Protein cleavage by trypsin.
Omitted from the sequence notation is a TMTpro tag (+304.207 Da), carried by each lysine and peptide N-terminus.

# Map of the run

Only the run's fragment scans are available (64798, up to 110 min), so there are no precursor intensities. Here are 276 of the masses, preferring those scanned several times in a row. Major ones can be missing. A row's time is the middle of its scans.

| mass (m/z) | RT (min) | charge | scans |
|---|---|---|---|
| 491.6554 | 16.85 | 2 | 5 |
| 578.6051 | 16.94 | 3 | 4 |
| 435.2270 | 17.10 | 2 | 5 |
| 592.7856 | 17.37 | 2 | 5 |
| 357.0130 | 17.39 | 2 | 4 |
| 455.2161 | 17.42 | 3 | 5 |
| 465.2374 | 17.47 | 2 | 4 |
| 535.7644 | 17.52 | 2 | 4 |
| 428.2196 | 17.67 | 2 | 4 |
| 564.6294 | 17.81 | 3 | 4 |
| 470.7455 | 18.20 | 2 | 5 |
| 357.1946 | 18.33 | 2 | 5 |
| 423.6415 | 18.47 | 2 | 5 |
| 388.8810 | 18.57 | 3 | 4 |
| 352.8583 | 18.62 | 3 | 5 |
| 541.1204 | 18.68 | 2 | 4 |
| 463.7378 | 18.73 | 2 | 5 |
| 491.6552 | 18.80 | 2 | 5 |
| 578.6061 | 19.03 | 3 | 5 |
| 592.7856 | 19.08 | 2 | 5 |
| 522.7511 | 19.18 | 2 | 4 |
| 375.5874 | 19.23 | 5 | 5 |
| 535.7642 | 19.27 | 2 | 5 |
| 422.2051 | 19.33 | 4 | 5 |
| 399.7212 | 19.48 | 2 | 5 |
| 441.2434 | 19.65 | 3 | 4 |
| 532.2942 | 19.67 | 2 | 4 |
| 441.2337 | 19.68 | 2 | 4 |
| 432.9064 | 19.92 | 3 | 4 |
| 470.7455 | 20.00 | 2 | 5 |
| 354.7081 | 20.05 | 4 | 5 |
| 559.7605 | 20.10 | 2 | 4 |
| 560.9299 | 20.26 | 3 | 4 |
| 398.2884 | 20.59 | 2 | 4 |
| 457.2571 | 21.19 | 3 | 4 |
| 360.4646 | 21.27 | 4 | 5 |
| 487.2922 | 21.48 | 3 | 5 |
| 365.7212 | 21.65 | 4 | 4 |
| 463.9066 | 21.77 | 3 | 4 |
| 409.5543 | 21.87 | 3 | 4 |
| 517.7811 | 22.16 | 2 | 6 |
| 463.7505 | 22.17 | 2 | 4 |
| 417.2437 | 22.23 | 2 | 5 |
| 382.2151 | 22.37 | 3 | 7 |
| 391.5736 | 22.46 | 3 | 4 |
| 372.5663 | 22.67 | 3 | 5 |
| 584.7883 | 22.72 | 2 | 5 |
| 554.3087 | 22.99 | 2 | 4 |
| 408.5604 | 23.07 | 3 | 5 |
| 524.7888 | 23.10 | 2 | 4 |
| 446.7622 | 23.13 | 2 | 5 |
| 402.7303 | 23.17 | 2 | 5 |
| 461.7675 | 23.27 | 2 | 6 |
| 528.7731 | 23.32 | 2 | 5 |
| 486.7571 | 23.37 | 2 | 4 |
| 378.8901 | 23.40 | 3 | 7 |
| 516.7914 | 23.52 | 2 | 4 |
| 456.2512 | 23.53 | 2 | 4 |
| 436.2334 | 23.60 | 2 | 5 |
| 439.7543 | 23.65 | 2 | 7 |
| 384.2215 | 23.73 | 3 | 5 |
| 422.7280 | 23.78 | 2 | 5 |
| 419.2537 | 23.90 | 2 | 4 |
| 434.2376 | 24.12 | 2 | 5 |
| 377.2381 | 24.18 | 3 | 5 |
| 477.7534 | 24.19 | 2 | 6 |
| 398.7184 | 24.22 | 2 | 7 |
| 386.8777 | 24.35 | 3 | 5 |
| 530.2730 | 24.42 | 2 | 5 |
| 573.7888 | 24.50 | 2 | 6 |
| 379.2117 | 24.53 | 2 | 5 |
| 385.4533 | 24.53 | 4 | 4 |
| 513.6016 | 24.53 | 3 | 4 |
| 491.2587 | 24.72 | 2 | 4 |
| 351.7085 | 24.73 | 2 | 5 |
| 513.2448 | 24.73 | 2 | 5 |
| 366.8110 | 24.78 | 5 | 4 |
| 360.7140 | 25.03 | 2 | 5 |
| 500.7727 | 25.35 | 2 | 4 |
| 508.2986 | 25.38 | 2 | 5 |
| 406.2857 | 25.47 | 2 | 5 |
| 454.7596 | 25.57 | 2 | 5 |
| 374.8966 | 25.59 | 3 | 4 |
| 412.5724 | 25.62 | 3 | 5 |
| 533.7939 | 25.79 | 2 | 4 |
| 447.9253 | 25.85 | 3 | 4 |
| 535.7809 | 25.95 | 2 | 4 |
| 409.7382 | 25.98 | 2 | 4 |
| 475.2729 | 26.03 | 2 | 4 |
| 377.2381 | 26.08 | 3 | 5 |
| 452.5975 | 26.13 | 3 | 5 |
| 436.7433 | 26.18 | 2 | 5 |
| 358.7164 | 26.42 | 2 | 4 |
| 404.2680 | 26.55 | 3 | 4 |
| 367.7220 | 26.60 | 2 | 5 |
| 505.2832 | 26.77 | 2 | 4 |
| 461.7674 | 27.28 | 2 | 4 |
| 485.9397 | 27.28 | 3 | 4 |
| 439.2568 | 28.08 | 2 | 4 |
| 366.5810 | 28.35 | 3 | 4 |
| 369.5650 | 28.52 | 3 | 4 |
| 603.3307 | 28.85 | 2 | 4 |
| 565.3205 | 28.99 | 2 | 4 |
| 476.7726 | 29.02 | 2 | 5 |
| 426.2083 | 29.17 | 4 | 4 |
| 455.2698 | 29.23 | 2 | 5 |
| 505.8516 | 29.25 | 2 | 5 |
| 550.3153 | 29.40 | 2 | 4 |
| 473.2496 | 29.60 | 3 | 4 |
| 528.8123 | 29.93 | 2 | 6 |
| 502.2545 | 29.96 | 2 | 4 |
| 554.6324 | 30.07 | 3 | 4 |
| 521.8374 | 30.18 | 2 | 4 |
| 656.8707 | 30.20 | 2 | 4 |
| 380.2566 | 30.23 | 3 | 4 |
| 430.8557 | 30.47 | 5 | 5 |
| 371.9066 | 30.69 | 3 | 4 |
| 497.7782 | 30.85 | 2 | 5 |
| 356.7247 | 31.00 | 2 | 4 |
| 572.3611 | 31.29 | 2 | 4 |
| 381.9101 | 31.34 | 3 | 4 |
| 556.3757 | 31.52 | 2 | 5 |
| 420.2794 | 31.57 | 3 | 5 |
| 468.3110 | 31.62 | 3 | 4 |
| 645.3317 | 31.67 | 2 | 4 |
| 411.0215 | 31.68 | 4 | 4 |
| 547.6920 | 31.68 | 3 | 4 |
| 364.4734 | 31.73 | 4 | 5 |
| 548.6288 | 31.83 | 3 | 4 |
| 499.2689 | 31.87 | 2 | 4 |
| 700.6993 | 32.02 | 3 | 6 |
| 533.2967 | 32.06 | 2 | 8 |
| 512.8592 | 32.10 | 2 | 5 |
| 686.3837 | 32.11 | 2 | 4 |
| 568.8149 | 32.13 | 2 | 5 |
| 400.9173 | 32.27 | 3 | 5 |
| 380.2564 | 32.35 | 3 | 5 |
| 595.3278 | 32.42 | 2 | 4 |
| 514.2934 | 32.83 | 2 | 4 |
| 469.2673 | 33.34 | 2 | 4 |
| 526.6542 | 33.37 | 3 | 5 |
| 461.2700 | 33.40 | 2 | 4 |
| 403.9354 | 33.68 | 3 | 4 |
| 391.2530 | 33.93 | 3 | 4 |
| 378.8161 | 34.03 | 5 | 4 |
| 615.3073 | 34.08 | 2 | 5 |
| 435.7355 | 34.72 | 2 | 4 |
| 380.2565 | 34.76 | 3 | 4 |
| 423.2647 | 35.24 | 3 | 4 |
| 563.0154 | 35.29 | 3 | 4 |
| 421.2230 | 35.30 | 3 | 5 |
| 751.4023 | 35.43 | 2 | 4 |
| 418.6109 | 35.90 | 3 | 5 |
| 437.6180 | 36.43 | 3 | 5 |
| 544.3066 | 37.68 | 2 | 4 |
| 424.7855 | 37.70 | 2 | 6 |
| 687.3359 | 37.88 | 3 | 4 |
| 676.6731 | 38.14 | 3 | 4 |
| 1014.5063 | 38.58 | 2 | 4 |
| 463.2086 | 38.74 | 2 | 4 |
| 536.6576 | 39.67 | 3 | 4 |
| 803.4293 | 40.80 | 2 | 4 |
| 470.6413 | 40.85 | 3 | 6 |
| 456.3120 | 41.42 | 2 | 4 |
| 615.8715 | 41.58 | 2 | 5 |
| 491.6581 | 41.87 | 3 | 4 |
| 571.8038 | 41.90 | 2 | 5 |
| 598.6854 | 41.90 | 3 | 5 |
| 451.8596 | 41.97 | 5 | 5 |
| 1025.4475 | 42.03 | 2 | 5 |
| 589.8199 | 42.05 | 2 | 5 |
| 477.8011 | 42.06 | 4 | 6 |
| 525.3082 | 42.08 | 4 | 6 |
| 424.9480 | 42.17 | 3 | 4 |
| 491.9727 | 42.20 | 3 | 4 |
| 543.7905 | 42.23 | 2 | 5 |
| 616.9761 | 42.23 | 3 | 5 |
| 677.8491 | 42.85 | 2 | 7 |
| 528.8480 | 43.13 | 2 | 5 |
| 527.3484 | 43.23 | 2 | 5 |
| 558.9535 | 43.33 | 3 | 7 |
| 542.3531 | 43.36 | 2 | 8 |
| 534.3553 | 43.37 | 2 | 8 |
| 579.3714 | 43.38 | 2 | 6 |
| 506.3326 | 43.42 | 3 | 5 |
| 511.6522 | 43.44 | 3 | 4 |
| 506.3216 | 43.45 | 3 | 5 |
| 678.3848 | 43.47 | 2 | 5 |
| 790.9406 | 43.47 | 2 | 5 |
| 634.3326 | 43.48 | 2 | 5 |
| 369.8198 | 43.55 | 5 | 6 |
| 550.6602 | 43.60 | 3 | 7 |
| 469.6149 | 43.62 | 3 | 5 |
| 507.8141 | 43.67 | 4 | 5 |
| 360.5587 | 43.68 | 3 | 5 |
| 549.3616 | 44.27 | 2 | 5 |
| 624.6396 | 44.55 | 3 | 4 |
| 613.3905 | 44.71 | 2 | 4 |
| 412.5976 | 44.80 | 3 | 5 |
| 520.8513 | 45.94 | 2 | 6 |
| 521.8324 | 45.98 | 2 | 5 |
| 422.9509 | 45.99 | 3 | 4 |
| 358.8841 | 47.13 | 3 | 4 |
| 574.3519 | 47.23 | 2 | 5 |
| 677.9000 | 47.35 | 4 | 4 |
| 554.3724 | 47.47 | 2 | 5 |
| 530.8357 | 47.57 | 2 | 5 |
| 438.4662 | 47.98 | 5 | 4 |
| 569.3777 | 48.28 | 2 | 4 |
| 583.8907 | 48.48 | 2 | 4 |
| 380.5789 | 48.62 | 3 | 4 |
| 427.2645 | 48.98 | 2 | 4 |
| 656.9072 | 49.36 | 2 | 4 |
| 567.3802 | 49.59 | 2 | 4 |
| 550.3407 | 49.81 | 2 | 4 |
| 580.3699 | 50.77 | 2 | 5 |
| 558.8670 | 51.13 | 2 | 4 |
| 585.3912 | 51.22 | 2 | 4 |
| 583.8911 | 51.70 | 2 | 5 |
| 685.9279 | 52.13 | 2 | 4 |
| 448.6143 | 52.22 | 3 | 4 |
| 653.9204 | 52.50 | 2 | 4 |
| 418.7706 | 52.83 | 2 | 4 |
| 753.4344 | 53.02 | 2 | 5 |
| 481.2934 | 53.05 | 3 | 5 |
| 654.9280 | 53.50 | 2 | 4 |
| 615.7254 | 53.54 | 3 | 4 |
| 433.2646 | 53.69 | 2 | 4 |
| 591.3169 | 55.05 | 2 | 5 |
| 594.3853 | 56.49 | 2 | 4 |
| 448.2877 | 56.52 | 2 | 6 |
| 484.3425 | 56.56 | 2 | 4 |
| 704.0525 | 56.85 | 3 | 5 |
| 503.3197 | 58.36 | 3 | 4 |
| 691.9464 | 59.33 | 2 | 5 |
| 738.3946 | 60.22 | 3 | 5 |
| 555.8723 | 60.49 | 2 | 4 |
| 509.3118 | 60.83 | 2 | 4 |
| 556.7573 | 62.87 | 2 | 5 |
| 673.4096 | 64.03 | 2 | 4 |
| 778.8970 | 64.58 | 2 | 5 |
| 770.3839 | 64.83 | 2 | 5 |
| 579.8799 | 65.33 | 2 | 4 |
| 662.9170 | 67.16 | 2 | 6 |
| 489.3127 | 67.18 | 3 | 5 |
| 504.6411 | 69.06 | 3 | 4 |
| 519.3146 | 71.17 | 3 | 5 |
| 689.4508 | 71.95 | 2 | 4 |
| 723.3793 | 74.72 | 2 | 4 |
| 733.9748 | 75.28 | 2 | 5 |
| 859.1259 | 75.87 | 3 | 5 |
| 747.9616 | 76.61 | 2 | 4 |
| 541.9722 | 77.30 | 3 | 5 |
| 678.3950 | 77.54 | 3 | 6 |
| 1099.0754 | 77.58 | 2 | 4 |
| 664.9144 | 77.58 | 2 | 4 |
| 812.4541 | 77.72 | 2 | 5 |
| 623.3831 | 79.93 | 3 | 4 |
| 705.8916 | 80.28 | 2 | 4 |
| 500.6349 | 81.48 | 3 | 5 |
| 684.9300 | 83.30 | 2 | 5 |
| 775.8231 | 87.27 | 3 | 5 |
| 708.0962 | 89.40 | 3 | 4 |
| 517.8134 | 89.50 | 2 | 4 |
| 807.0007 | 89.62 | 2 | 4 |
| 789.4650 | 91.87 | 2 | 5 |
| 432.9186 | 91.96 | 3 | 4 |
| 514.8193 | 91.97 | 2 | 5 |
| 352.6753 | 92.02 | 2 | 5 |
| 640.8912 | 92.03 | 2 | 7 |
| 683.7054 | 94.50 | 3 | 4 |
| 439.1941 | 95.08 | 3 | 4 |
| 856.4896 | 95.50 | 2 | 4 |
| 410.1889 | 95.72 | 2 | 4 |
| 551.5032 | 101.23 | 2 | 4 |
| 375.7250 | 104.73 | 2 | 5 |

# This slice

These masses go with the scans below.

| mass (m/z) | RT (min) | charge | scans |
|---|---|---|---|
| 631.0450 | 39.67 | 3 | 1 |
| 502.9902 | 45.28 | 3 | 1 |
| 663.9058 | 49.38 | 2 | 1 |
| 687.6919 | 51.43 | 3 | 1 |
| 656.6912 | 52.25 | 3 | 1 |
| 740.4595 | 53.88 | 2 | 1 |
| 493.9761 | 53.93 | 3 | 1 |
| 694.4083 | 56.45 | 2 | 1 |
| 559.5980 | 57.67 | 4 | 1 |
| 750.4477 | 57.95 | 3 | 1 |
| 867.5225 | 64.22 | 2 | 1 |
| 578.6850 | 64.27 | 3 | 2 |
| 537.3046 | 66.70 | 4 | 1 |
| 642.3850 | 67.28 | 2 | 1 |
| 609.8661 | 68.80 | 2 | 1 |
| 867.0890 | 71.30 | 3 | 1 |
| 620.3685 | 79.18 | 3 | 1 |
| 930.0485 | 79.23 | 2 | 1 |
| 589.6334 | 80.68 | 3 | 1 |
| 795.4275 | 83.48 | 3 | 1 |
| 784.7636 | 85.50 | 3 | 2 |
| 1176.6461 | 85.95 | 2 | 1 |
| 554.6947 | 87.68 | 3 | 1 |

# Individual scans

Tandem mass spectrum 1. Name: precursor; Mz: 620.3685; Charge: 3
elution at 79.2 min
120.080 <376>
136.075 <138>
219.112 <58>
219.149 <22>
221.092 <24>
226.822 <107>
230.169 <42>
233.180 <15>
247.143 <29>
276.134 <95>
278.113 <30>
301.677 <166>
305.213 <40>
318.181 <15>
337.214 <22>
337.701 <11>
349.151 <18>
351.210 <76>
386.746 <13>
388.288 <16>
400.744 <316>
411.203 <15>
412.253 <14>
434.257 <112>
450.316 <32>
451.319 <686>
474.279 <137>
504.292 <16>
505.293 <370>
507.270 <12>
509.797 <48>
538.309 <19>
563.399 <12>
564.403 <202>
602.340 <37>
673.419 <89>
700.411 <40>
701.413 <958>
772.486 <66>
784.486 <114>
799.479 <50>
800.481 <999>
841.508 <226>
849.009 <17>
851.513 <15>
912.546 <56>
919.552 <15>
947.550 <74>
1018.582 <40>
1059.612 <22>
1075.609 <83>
Proposed peptide: EAPVVFAGYGIK
Probability correct: 99%
Fragment annotation:
120.080 → F immonium
136.075 → Y immonium
219.112 → FA internal
219.149 → VF-CO internal
221.092 → GY internal
247.143 → VF internal
276.134 → FAG internal
278.113 → GYG internal
305.213 → intact tag
318.181 → VFA internal
349.151 → AGYG internal
434.257 → b1
451.319 → y1
505.293 → b2
564.403 → y2
602.340 → b3
673.419 → a4
701.413 → b4
772.486 → a5
784.486 → y4
800.481 → b5
841.508 → y5
912.546 → y6
919.552 → a6
947.550 → b6
1018.582 → b7
1059.612 → y7
1075.609 → b8

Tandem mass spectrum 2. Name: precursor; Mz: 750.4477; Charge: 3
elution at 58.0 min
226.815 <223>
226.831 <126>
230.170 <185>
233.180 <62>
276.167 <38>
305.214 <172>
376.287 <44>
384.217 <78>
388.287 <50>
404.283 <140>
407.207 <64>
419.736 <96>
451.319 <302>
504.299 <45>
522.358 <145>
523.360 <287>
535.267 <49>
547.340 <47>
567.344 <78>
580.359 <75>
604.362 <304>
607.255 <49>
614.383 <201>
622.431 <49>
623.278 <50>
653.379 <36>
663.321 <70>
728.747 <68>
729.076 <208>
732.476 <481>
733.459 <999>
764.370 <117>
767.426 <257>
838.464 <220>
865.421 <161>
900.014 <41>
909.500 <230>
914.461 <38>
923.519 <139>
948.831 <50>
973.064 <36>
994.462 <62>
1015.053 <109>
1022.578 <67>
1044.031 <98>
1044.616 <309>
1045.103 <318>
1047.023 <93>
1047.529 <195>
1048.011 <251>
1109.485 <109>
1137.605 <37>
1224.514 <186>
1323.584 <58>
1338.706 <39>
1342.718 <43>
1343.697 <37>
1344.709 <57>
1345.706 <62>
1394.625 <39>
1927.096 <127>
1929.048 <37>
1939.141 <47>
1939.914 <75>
Proposed peptide: VYIKDVQSQEK
Probability correct: 90%
Fragment annotation:
305.214 → intact tag
376.287 → a1
404.283 → b1
451.319 → y1
567.344 → b2
580.359 → y2
614.383 → b5++
900.014 → b10++
923.519 → y5
1022.578 → y6
1137.605 → y7

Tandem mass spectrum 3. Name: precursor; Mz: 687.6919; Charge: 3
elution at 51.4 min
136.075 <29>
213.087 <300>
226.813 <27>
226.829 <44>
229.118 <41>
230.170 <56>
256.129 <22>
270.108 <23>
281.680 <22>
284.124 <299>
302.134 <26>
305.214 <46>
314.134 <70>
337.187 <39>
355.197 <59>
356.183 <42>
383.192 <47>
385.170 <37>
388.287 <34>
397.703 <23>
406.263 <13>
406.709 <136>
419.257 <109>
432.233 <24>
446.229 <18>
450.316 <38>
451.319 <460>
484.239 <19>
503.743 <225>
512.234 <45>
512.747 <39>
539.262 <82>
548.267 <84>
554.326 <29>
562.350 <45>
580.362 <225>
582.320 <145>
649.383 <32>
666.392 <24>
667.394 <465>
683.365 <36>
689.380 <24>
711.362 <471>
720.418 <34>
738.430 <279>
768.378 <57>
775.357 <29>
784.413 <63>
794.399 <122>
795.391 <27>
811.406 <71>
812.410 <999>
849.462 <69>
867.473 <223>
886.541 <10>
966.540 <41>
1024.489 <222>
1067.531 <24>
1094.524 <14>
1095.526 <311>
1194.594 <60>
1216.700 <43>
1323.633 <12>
Proposed peptide: NYETPDAVEASQ[+0.9840]K
Probability correct: 99%
Fragment annotation:
136.075 → Y immonium
213.087 → PD internal
229.118 → VE internal
284.124 → PDA internal
305.214 → intact tag
314.134 → TPD internal
383.192 → PDAV internal
385.170 → TPDA internal
419.257 → b1
451.319 → y1
512.234 → PDAVE internal
554.326 → a2
562.350 → y2-H2O
580.362 → y2
582.320 → b2
649.383 → y3-H2O
667.394 → y3
683.365 → a3
711.362 → b3
720.418 → y4-H2O
738.430 → y4
784.413 → a4
794.399 → b4-H2O
812.410 → b4
849.462 → y5-H2O
867.473 → y5
966.540 → y6
1024.489 → b6
1067.531 → a7
1095.526 → b7
1194.594 → b8
1323.633 → b9

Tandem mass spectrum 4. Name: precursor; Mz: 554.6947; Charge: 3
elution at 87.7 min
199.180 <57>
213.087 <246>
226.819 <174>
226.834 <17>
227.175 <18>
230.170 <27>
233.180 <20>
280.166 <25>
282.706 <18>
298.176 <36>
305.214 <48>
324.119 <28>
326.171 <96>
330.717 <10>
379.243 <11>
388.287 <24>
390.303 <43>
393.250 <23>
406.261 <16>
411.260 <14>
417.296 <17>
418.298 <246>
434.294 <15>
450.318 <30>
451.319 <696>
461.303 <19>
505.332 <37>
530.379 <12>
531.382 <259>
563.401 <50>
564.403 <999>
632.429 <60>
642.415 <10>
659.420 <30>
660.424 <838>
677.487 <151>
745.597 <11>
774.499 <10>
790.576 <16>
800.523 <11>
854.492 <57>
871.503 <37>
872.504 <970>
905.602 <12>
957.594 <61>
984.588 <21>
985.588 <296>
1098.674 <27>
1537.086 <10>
Proposed peptide: LLEPDLILK
Probability correct: 99%
Fragment annotation:
199.180 → LI-CO internal
213.087 → PD internal
227.175 → LI internal
282.706 → y2++
305.214 → intact tag
326.171 → PDL internal
390.303 → a1
418.298 → b1
434.294 → y1-NH3
451.319 → y1
531.382 → b2
564.403 → y2
632.429 → a3
642.415 → b3-H2O
660.424 → b3
677.487 → y3
790.576 → y4
854.492 → b5-H2O
872.504 → b5
905.602 → y5
957.594 → a6
985.588 → b6
1098.674 → b7

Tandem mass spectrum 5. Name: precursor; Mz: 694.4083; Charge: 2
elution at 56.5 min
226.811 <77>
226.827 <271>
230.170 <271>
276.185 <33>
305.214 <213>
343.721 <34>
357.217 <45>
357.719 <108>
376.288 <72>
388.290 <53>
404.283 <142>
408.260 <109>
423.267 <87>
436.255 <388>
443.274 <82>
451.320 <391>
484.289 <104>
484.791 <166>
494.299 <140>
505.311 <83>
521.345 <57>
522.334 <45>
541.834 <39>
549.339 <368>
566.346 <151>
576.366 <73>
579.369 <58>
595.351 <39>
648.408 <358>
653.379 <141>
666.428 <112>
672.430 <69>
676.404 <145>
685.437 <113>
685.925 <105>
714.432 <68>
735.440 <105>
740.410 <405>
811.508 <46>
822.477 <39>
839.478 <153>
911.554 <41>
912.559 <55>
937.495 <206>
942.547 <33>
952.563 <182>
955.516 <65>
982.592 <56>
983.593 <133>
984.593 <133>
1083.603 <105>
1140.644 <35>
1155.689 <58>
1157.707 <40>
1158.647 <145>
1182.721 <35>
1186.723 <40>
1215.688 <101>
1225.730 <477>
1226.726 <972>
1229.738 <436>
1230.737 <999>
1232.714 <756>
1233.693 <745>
Proposed peptide: MLVSSDK
Probability correct: 99%
Fragment annotation:
305.214 → intact tag
408.260 → a1
436.255 → b1
451.320 → y1
521.345 → a2
549.339 → b2
566.346 → y2
648.408 → b3
653.379 → y3
735.440 → b4
740.410 → y4
822.477 → b5
839.478 → y5
937.495 → b6
952.563 → y6

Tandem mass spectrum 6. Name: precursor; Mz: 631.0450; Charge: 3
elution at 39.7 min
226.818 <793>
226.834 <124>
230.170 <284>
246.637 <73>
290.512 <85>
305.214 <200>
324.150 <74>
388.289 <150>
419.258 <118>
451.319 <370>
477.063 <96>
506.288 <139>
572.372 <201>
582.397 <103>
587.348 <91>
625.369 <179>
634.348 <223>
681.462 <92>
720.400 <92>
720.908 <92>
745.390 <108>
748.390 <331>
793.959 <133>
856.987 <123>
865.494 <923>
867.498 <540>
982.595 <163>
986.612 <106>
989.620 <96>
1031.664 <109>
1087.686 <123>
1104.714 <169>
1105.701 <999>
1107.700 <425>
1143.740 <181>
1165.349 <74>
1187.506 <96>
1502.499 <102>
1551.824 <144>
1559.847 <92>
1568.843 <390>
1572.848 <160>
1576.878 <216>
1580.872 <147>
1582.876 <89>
Proposed peptide: NSQNPYKK
Probability correct: 98%
Fragment annotation:
305.214 → intact tag
419.258 → b1
451.319 → y1
506.288 → b2
572.372 → y4++
625.369 → p-NH3+++
634.348 → b3
720.400 → a4
720.908 → b7++
748.390 → b4
1143.740 → y4

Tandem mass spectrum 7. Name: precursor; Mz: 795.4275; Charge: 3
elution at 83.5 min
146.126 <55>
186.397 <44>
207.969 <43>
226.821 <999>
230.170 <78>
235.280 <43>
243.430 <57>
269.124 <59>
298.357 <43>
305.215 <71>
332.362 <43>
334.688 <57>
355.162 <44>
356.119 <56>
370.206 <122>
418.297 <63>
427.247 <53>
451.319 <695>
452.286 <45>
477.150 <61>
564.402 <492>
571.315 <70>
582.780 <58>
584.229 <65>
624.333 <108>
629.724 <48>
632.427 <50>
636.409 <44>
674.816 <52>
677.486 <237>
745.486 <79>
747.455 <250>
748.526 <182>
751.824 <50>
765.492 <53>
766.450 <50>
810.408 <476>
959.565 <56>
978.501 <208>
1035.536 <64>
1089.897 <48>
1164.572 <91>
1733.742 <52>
Proposed peptide: W[+31.9898]TWPAGENDGSVALLK
Probability correct: 85%
Other contenders: other, 15%
Fragment annotation:
305.215 → intact tag
355.162 → PAGE internal
451.319 → y1
564.402 → y2
584.229 → PAGEND internal
624.333 → b2
677.486 → y3
748.526 → y4
810.408 → b3
978.501 → b5
1035.536 → b6
1164.572 → b7

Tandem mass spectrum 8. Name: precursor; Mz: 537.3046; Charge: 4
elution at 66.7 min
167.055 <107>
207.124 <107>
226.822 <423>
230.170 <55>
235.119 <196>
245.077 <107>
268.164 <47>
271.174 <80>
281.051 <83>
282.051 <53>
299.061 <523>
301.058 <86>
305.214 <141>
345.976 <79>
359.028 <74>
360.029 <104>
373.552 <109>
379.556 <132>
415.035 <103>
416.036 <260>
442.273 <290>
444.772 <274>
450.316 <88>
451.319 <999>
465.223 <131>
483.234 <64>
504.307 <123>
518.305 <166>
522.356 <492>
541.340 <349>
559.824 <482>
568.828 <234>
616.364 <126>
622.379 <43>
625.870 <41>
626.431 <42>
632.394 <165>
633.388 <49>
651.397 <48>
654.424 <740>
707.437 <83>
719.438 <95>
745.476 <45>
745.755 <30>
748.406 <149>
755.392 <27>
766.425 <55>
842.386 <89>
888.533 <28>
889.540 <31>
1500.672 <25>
Proposed peptide: HVIPHFTIMDEAK
Probability correct: 99%
Fragment annotation:
207.124 → PH-CO internal
235.119 → PH internal
245.077 → DE internal
271.174 → b2++
305.214 → intact tag
379.556 → b7+++
442.273 → b1
444.772 → b5++
451.319 → y1
483.234 → PHFT internal
518.305 → b6++
522.356 → y2
541.340 → b2
559.824 → b7-H2O++
568.828 → b7++
616.364 → b8-H2O++
626.431 → a3
633.388 → y3-H2O
651.397 → y3
654.424 → b3
748.406 → b10++
766.425 → y4
888.533 → b5
889.540 → b5 isotope

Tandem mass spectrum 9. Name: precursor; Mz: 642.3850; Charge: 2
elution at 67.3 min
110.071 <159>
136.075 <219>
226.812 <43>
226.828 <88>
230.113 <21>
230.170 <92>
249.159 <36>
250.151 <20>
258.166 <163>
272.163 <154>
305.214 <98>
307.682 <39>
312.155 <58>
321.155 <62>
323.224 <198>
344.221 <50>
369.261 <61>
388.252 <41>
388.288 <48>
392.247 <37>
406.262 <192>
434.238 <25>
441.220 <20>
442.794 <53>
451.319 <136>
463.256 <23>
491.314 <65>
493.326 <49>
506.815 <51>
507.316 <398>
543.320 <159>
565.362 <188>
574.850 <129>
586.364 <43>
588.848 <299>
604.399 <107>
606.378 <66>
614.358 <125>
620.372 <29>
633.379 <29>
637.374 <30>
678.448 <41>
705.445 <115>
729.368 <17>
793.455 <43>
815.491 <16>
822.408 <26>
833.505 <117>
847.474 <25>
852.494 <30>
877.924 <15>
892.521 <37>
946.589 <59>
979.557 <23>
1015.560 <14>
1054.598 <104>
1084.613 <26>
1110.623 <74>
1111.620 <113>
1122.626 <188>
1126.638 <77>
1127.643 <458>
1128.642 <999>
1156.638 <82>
Proposed peptide: SVLTQLYR
Probability correct: 90%
Fragment annotation:
136.075 → Y immonium
305.214 → intact tag
321.155 → y2-NH3
392.247 → b1
434.238 → y3-NH3
491.314 → b2
604.399 → b3
633.379 → p-H2O++
705.445 → b4
793.455 → y6
815.491 → b5-H2O
833.505 → b5
892.521 → y7
946.589 → b6

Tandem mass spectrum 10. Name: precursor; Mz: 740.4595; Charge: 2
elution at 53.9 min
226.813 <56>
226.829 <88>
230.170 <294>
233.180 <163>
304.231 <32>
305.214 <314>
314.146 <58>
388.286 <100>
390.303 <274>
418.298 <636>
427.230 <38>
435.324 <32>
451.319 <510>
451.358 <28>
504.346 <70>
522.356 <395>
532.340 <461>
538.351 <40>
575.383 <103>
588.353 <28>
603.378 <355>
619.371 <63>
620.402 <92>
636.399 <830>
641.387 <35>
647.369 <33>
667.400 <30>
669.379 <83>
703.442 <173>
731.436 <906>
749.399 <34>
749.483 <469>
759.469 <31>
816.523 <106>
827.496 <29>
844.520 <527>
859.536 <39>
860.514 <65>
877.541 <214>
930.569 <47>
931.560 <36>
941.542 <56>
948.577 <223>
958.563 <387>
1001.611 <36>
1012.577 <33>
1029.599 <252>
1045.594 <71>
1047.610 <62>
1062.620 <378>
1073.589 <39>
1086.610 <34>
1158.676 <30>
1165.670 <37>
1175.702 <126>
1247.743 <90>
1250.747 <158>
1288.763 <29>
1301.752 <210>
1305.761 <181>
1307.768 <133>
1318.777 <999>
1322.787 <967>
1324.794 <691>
Proposed peptide: LNAQINAK
Probability correct: 99%
Fragment annotation:
305.214 → intact tag
314.146 → NAQ internal
390.303 → a1
418.298 → b1
427.230 → NAQI internal
451.319 → y1
504.346 → a2
522.356 → y2
532.340 → b2
575.383 → a3
603.378 → b3
619.371 → y3-NH3
636.399 → y3
703.442 → a4
731.436 → b4
749.483 → y4
816.523 → a5
827.496 → b5-NH3
844.520 → b5
860.514 → y5-NH3
877.541 → y5
930.569 → a6
931.560 → y6-NH3
941.542 → b6-NH3
948.577 → y6
958.563 → b6
1001.611 → a7
1012.577 → b7-NH3
1029.599 → b7
1045.594 → y7-NH3
1062.620 → y7

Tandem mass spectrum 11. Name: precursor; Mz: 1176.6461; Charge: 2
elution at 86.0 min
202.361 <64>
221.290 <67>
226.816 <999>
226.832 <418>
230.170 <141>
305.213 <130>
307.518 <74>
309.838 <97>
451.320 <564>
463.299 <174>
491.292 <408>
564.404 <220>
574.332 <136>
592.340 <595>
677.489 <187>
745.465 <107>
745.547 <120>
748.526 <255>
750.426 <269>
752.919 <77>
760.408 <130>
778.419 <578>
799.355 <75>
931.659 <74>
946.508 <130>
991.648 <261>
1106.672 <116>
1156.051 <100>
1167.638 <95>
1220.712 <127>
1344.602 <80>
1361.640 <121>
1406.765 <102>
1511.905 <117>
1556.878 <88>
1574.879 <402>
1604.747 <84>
Compared with scan 7, the neutral mass is about 31.98 Da lighter. Recurring here: that scan's y1, y2, y3 and y4. Moved by the same mass: that scan's b2 to 592.340, b3 to 778.419, b5 to 946.508.
Proposed peptide: WTWPAGENDGSVALLK
Probability correct: 99%
Fragment annotation:
305.213 → intact tag
451.320 → y1
463.299 → a1
491.292 → b1
564.404 → y2
574.332 → b2-H2O
592.340 → b2
677.489 → y3
748.526 → y4
750.426 → a3
760.408 → b3-H2O
778.419 → b3
946.508 → b5
991.648 → y7
1106.672 → y8
1167.638 → p-H2O++
1220.712 → y9
1344.602 → b9-NH3
1361.640 → b9
1406.765 → y11
1574.879 → y13
1604.747 → b12

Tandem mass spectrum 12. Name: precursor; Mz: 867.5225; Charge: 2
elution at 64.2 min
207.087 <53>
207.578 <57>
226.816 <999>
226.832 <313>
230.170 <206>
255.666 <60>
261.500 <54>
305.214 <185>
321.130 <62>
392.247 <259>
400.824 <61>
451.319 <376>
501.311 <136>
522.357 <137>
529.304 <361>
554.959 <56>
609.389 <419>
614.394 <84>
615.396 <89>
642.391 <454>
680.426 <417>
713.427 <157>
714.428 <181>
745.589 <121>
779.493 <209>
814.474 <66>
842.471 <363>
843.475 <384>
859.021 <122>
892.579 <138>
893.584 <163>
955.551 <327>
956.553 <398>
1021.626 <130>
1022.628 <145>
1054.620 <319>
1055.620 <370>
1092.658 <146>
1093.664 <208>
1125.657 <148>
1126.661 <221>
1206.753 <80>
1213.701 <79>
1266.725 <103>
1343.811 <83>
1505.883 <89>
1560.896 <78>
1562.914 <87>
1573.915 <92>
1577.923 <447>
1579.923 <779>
Proposed peptide: SHLAELVASAK
Probability correct: 99%
Fragment annotation:
305.214 → intact tag
392.247 → b1
451.319 → y1
501.311 → a2
522.357 → y2
529.304 → b2
609.389 → y3
614.394 → a3
642.391 → b3
680.426 → y4
713.427 → b4
779.493 → y5
814.474 → a5
842.471 → b5
843.475 → b5 isotope
892.579 → y6
955.551 → b6
1021.626 → y7
1022.628 → y7 isotope
1054.620 → b7
1055.620 → b7 isotope
1092.658 → y8
1125.657 → b8

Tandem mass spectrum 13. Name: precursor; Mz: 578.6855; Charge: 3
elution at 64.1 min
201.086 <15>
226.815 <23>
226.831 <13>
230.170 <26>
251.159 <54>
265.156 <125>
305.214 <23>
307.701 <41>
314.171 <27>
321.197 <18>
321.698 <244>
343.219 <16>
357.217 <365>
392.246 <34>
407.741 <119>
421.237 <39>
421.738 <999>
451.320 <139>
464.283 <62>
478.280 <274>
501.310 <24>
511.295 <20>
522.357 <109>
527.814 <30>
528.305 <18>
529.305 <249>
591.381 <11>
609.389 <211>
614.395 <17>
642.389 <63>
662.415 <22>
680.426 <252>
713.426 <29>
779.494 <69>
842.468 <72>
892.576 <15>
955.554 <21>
The same neutral mass as scan 12, in a different charge state and at about the same time. Shared peaks include scan 12's b5, b6, y1, y2, y3, y4, y5 and y6.
Proposed peptide: SHLAELVASAK
Probability correct: 99%
Fragment annotation:
201.086 → AE internal
265.156 → b2++
305.214 → intact tag
314.171 → LAE internal
321.698 → b3++
357.217 → b4++
392.246 → b1
421.738 → b5++
451.320 → y1
478.280 → b6++
501.310 → a2
511.295 → b2-H2O
522.357 → y2
527.814 → b7++
529.305 → b2
591.381 → y3-H2O
609.389 → y3
614.395 → a3
642.389 → b3
662.415 → y4-H2O
680.426 → y4
713.426 → b4
779.494 → y5
842.468 → b5
892.576 → y6
955.554 → b6

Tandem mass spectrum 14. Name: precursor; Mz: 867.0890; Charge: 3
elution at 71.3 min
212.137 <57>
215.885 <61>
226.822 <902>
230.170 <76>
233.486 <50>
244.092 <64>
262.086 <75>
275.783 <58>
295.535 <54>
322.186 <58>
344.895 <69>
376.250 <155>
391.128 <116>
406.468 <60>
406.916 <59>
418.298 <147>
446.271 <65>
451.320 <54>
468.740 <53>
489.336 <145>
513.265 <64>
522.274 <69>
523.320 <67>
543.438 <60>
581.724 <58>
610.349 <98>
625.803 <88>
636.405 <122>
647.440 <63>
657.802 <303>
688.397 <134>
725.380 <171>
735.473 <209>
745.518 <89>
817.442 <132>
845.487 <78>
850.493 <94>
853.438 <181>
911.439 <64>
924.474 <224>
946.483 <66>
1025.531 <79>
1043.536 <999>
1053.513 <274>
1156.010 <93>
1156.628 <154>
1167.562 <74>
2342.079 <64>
Proposed peptide: AFSDQAENM[+15.9949]ELPEEEISLAR
Probability correct: 99%
Fragment annotation:
244.092 → DQ internal
262.086 → NM[+15.9949] internal
376.250 → b1
391.128 → ENM[+15.9949] internal
446.271 → y4
513.265 → y9-H2O++
522.274 → y9++
523.320 → b2
610.349 → b3
688.397 → y6
725.380 → b4
817.442 → y7
853.438 → b5
924.474 → b6
946.483 → y8
1025.531 → y9-H2O
1043.536 → y9
1053.513 → b7
1156.628 → y10
1167.562 → b8

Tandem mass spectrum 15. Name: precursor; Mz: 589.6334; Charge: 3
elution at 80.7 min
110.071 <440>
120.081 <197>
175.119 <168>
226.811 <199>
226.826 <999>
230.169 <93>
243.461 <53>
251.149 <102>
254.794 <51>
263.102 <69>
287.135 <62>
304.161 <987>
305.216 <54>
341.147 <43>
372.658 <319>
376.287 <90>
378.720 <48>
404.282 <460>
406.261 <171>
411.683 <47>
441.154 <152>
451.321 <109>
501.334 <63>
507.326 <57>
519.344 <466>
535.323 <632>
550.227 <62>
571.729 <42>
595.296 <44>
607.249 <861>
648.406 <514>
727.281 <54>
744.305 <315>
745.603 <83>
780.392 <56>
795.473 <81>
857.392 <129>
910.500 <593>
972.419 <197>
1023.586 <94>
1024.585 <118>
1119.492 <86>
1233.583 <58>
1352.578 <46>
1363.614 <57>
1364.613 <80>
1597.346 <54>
Proposed peptide: VMLFDLHGMDER
Probability correct: 99%
Fragment annotation:
110.071 → H immonium
120.081 → F immonium
175.119 → y1
251.149 → LH internal
263.102 → FD internal
287.135 → y2-NH3
304.161 → y2
305.216 → intact tag
372.658 → y6++
376.287 → a1
404.282 → b1
441.154 → HGMD internal
507.326 → a2
535.323 → b2
550.227 → y4
607.249 → y5
648.406 → b3
727.281 → y6-NH3
744.305 → y6
795.473 → b4
857.392 → y7
910.500 → b5
972.419 → y8
1023.586 → b6
1024.585 → b6 isotope
1119.492 → y9
1363.614 → y11
1364.613 → y11 isotope

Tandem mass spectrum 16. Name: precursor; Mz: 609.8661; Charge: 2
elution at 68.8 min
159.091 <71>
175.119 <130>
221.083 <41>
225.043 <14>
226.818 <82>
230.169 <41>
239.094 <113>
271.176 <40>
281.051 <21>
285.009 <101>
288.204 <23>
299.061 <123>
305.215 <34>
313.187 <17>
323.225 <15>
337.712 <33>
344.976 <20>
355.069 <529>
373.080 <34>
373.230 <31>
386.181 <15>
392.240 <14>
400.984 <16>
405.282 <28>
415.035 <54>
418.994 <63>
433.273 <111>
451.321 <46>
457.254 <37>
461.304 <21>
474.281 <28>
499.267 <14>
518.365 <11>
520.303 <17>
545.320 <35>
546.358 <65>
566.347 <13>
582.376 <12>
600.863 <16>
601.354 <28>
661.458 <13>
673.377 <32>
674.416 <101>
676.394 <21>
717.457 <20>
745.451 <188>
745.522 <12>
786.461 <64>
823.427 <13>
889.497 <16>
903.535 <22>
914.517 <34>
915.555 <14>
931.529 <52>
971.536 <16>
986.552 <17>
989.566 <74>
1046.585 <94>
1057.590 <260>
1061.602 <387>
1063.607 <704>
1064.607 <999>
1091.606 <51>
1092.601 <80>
Proposed peptide: QIQAWLR
Probability correct: 99%
Fragment annotation:
159.091 → W immonium
175.119 → y1
271.176 → y2-NH3
288.204 → y2
305.215 → intact tag
313.187 → IQA internal
386.181 → QAW internal
405.282 → a1
433.273 → b1
457.254 → y3-NH3
474.281 → y3
499.267 → IQAW internal
518.365 → a2
545.320 → y4
546.358 → b2
600.863 → p-H2O++
601.354 → p-NH3++
673.377 → y5
674.416 → b3
717.457 → a4
745.451 → b4
786.461 → y6
903.535 → a5
931.529 → b5

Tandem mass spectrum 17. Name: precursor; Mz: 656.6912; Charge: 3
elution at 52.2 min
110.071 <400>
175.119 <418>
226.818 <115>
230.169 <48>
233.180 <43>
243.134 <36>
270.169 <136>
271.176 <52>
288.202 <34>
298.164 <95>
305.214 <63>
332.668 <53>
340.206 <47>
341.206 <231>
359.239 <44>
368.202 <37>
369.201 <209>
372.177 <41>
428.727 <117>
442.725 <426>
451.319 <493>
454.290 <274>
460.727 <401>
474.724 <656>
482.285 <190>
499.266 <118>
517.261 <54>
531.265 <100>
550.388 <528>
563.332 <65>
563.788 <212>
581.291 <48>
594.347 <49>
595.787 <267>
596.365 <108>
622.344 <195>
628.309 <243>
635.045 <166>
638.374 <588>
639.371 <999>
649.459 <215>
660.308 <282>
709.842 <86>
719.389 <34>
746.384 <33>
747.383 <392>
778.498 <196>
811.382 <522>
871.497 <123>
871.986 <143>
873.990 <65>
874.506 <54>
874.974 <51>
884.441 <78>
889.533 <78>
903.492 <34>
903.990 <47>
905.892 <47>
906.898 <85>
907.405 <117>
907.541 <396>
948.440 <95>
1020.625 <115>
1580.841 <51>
Proposed peptide: M[+15.9949]ETEHIEEVVK
Probability correct: 99%
Fragment annotation:
110.071 → H immonium
305.214 → intact tag
372.177 → IEE internal
451.319 → y1
474.724 → b5++
531.265 → b6++
550.388 → y2
581.291 → b2
595.787 → b7++
649.459 → y3
660.308 → b8++
709.842 → b9++
747.383 → b4-CH4SO
778.498 → y4
811.382 → b4
884.441 → b5-CH4SO
889.533 → y5-H2O
907.541 → y5
948.440 → b5
1020.625 → y6

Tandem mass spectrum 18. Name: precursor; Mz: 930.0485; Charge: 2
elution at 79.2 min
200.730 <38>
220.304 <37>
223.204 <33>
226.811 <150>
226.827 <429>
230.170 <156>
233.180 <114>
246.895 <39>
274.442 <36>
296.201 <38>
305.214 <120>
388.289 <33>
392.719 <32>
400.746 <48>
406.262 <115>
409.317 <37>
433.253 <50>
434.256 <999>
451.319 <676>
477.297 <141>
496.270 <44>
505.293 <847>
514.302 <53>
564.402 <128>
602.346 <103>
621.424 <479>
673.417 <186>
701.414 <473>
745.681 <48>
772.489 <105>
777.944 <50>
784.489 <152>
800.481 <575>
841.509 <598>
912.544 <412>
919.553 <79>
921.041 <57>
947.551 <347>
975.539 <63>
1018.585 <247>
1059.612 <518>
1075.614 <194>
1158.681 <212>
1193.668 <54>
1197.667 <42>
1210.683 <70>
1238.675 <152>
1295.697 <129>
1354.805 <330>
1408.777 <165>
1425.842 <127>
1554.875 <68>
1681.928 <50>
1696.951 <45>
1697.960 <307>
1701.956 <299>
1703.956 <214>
Same neutral mass as scan 1, in a different charge state and at about the same time. The peaks in common include scan 1's b7, b8, y1, y2, y4, y5, y6 and y7.
Proposed peptide: EAPVVFAGYGIK
Probability correct: 99%
Fragment annotation:
305.214 → intact tag
406.262 → a1
434.256 → b1
451.319 → y1
477.297 → a2
505.293 → b2
514.302 → PVVFA internal
564.402 → y2
602.346 → b3
621.424 → y3
673.417 → a4
701.414 → b4
772.489 → a5
784.489 → y4
800.481 → b5
841.509 → y5
912.544 → y6
919.553 → a6
921.041 → p-H2O++
947.551 → b6
1018.585 → b7
1059.612 → y7
1075.614 → b8
1158.681 → y8
1210.683 → a9
1238.675 → b9
1295.697 → b10
1354.805 → y10
1408.777 → b11
1425.842 → y11

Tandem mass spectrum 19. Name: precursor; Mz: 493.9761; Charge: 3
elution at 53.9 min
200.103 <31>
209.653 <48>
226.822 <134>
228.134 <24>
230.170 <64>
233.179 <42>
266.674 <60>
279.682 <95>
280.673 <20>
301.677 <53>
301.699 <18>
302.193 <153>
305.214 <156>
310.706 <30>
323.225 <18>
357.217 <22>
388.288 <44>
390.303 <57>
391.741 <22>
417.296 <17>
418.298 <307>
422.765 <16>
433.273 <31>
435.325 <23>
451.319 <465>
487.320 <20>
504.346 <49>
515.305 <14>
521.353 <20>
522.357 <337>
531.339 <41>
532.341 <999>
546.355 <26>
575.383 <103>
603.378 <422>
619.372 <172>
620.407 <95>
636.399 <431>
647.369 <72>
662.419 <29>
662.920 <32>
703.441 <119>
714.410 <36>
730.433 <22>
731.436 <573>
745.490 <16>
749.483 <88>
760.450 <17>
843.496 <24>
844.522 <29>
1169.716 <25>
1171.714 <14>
Same neutral mass as scan 10, in a different charge state and at about the same time. Shared peaks include scan 10's b2, b3, b4, b5, y1, y2, y3 and y4.
Proposed peptide: LNAQINAK
Probability correct: 99%
Fragment annotation:
200.103 → AQ internal
228.134 → IN internal
305.214 → intact tag
390.303 → a1
418.298 → b1
451.319 → y1
504.346 → a2
522.357 → y2
532.341 → b2
575.383 → a3
603.378 → b3
619.372 → y3-NH3
636.399 → y3
703.441 → a4
714.410 → b4-NH3
731.436 → b4
749.483 → y4
844.522 → b5

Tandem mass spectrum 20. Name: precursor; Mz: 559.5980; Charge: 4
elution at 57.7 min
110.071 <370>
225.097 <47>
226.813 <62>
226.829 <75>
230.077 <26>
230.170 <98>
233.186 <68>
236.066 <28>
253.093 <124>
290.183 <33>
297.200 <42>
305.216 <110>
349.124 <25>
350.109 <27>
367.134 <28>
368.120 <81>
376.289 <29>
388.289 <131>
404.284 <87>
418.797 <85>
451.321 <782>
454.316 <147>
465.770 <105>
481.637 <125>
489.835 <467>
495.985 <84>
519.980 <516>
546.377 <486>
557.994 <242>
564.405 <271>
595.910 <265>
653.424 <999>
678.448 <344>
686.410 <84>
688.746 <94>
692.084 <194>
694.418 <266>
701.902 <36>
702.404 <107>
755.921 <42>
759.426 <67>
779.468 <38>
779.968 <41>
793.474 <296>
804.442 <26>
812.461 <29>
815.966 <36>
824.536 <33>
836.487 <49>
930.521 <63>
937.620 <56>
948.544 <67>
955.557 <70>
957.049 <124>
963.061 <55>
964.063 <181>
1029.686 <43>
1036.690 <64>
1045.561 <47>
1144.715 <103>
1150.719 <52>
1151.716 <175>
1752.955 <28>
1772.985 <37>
Proposed peptide: VKAALVDHDNIK
Probability correct: 99%
Fragment annotation:
110.071 → H immonium
225.097 → DH-CO internal
230.077 → DN internal
253.093 → DH internal
305.216 → intact tag
367.134 → HDN internal
368.120 → DHD internal
376.289 → a1
404.284 → b1
418.797 → b2++
451.321 → y1
454.316 → b3++
465.770 → y5++
481.637 → b8+++
489.835 → b4++
519.980 → b9+++
546.377 → b5++
557.994 → b10+++
564.405 → y2
595.910 → b6++
653.424 → b7++
678.448 → y3
779.468 → b9++
779.968 → b9++ isotope
793.474 → y4
836.487 → b10++
1045.561 → y6

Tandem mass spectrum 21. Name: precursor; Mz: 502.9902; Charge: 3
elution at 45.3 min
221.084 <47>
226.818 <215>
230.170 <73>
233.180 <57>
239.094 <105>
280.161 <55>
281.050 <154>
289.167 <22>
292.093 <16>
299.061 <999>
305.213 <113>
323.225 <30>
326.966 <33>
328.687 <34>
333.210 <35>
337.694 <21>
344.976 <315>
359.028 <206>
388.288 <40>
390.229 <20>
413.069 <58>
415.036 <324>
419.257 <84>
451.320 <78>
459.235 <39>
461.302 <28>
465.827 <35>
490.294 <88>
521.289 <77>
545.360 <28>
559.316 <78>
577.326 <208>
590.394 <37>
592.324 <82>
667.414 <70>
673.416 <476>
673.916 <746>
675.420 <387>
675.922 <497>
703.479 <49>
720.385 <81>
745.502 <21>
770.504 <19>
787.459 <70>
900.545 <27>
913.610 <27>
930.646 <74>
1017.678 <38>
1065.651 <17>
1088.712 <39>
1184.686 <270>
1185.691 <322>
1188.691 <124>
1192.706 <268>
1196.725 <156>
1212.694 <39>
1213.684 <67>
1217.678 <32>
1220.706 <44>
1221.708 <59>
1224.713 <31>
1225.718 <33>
Proposed peptide: NASPILKR
Probability correct: 90%
Fragment annotation:
305.213 → intact tag
419.257 → b1
465.827 → y5++
490.294 → b2
559.316 → b3-H2O
577.326 → b3
590.394 → y2-NH3
703.479 → y3-NH3
787.459 → b5
900.545 → b6
913.610 → y5-NH3
930.646 → y5
1017.678 → y6
1088.712 → y7

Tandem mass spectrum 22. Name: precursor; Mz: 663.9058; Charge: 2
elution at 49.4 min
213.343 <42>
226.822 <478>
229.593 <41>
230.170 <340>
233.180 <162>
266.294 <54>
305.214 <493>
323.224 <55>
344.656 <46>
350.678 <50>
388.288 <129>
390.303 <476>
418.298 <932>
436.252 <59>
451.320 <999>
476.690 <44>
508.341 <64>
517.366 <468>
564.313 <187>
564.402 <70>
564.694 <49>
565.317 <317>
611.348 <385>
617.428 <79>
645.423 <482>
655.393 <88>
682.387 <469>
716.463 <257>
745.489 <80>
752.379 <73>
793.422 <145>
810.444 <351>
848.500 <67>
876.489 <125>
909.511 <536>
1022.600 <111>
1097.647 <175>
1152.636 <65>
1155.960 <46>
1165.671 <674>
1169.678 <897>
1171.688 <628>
Proposed peptide: no peptide assigned

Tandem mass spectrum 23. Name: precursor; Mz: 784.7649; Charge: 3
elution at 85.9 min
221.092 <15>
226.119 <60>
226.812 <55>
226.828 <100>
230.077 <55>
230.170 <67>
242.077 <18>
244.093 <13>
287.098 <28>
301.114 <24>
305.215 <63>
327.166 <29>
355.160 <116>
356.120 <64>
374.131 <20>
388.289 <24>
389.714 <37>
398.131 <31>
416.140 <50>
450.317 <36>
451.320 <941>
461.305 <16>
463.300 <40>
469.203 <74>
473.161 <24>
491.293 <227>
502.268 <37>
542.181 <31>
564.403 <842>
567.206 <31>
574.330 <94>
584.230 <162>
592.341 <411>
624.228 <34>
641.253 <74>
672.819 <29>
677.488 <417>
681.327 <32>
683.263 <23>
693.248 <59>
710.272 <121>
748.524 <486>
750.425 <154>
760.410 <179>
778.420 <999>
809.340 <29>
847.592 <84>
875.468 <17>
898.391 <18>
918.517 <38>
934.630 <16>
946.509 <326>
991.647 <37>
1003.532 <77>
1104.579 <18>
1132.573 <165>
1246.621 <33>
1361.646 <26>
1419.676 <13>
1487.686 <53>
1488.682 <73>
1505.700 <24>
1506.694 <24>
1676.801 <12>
The same neutral mass as scan 11, in a different charge state and at about the same time. Recurring here: scan 11's b3, b5, b9, y1, y2, y3, y4 and y7.
Proposed peptide: WTWPAGENDGSVALLK
Probability correct: 99%
Fragment annotation:
226.119 → PAG internal
230.077 → ND internal
244.093 → EN internal
287.098 → NDG internal
301.114 → GEN internal
305.215 → intact tag
355.160 → PAGE internal
374.131 → NDGS internal
416.140 → GEND internal
451.320 → y1
463.300 → a1
469.203 → PAGEN internal
491.293 → b1
564.403 → y2
574.330 → b2-H2O
584.230 → PAGEND internal
592.341 → b2
677.488 → y3
748.524 → y4
750.425 → a3
760.410 → b3-H2O
778.420 → b3
847.592 → y5
875.468 → b4
918.517 → a5
934.630 → y6
946.509 → b5
991.647 → y7
1003.532 → b6
1104.579 → a7
1132.573 → b7
1246.621 → b8
1361.646 → b9
1487.686 → b11-H2O
1488.682 → b11-NH3
1505.700 → b11
1506.694 → b11 isotope

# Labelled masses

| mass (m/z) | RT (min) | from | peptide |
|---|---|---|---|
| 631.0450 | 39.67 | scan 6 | NSQNPYKK |
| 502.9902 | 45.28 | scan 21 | NASPILKR |
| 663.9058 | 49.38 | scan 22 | unknown |
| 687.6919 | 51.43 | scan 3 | NYETPDAVEASQ[+0.9840]K |
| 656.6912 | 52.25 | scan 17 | M[+15.9949]ETEHIEEVVK |
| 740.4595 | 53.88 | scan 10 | LNAQINAK |
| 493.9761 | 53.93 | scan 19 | LNAQINAK |
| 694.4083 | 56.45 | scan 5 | MLVSSDK |
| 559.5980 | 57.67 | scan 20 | VKAALVDHDNIK |
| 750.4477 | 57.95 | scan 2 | VYIKDVQSQEK |
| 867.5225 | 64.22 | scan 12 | SHLAELVASAK |
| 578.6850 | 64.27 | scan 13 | SHLAELVASAK |
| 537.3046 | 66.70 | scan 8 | HVIPHFTIMDEAK |
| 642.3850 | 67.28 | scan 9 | SVLTQLYR |
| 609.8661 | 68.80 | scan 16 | QIQAWLR |
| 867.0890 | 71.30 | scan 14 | AFSDQAENM[+15.9949]ELPEEEISLAR |
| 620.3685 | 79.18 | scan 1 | EAPVVFAGYGIK |
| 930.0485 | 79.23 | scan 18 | EAPVVFAGYGIK |
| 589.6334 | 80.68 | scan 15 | VMLFDLHGMDER |
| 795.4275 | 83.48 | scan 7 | W[+31.9898]TWPAGENDGSVALLK |
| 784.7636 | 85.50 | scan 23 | WTWPAGENDGSVALLK |
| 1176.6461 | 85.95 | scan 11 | WTWPAGENDGSVALLK |
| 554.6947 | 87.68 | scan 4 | LLEPDLILK |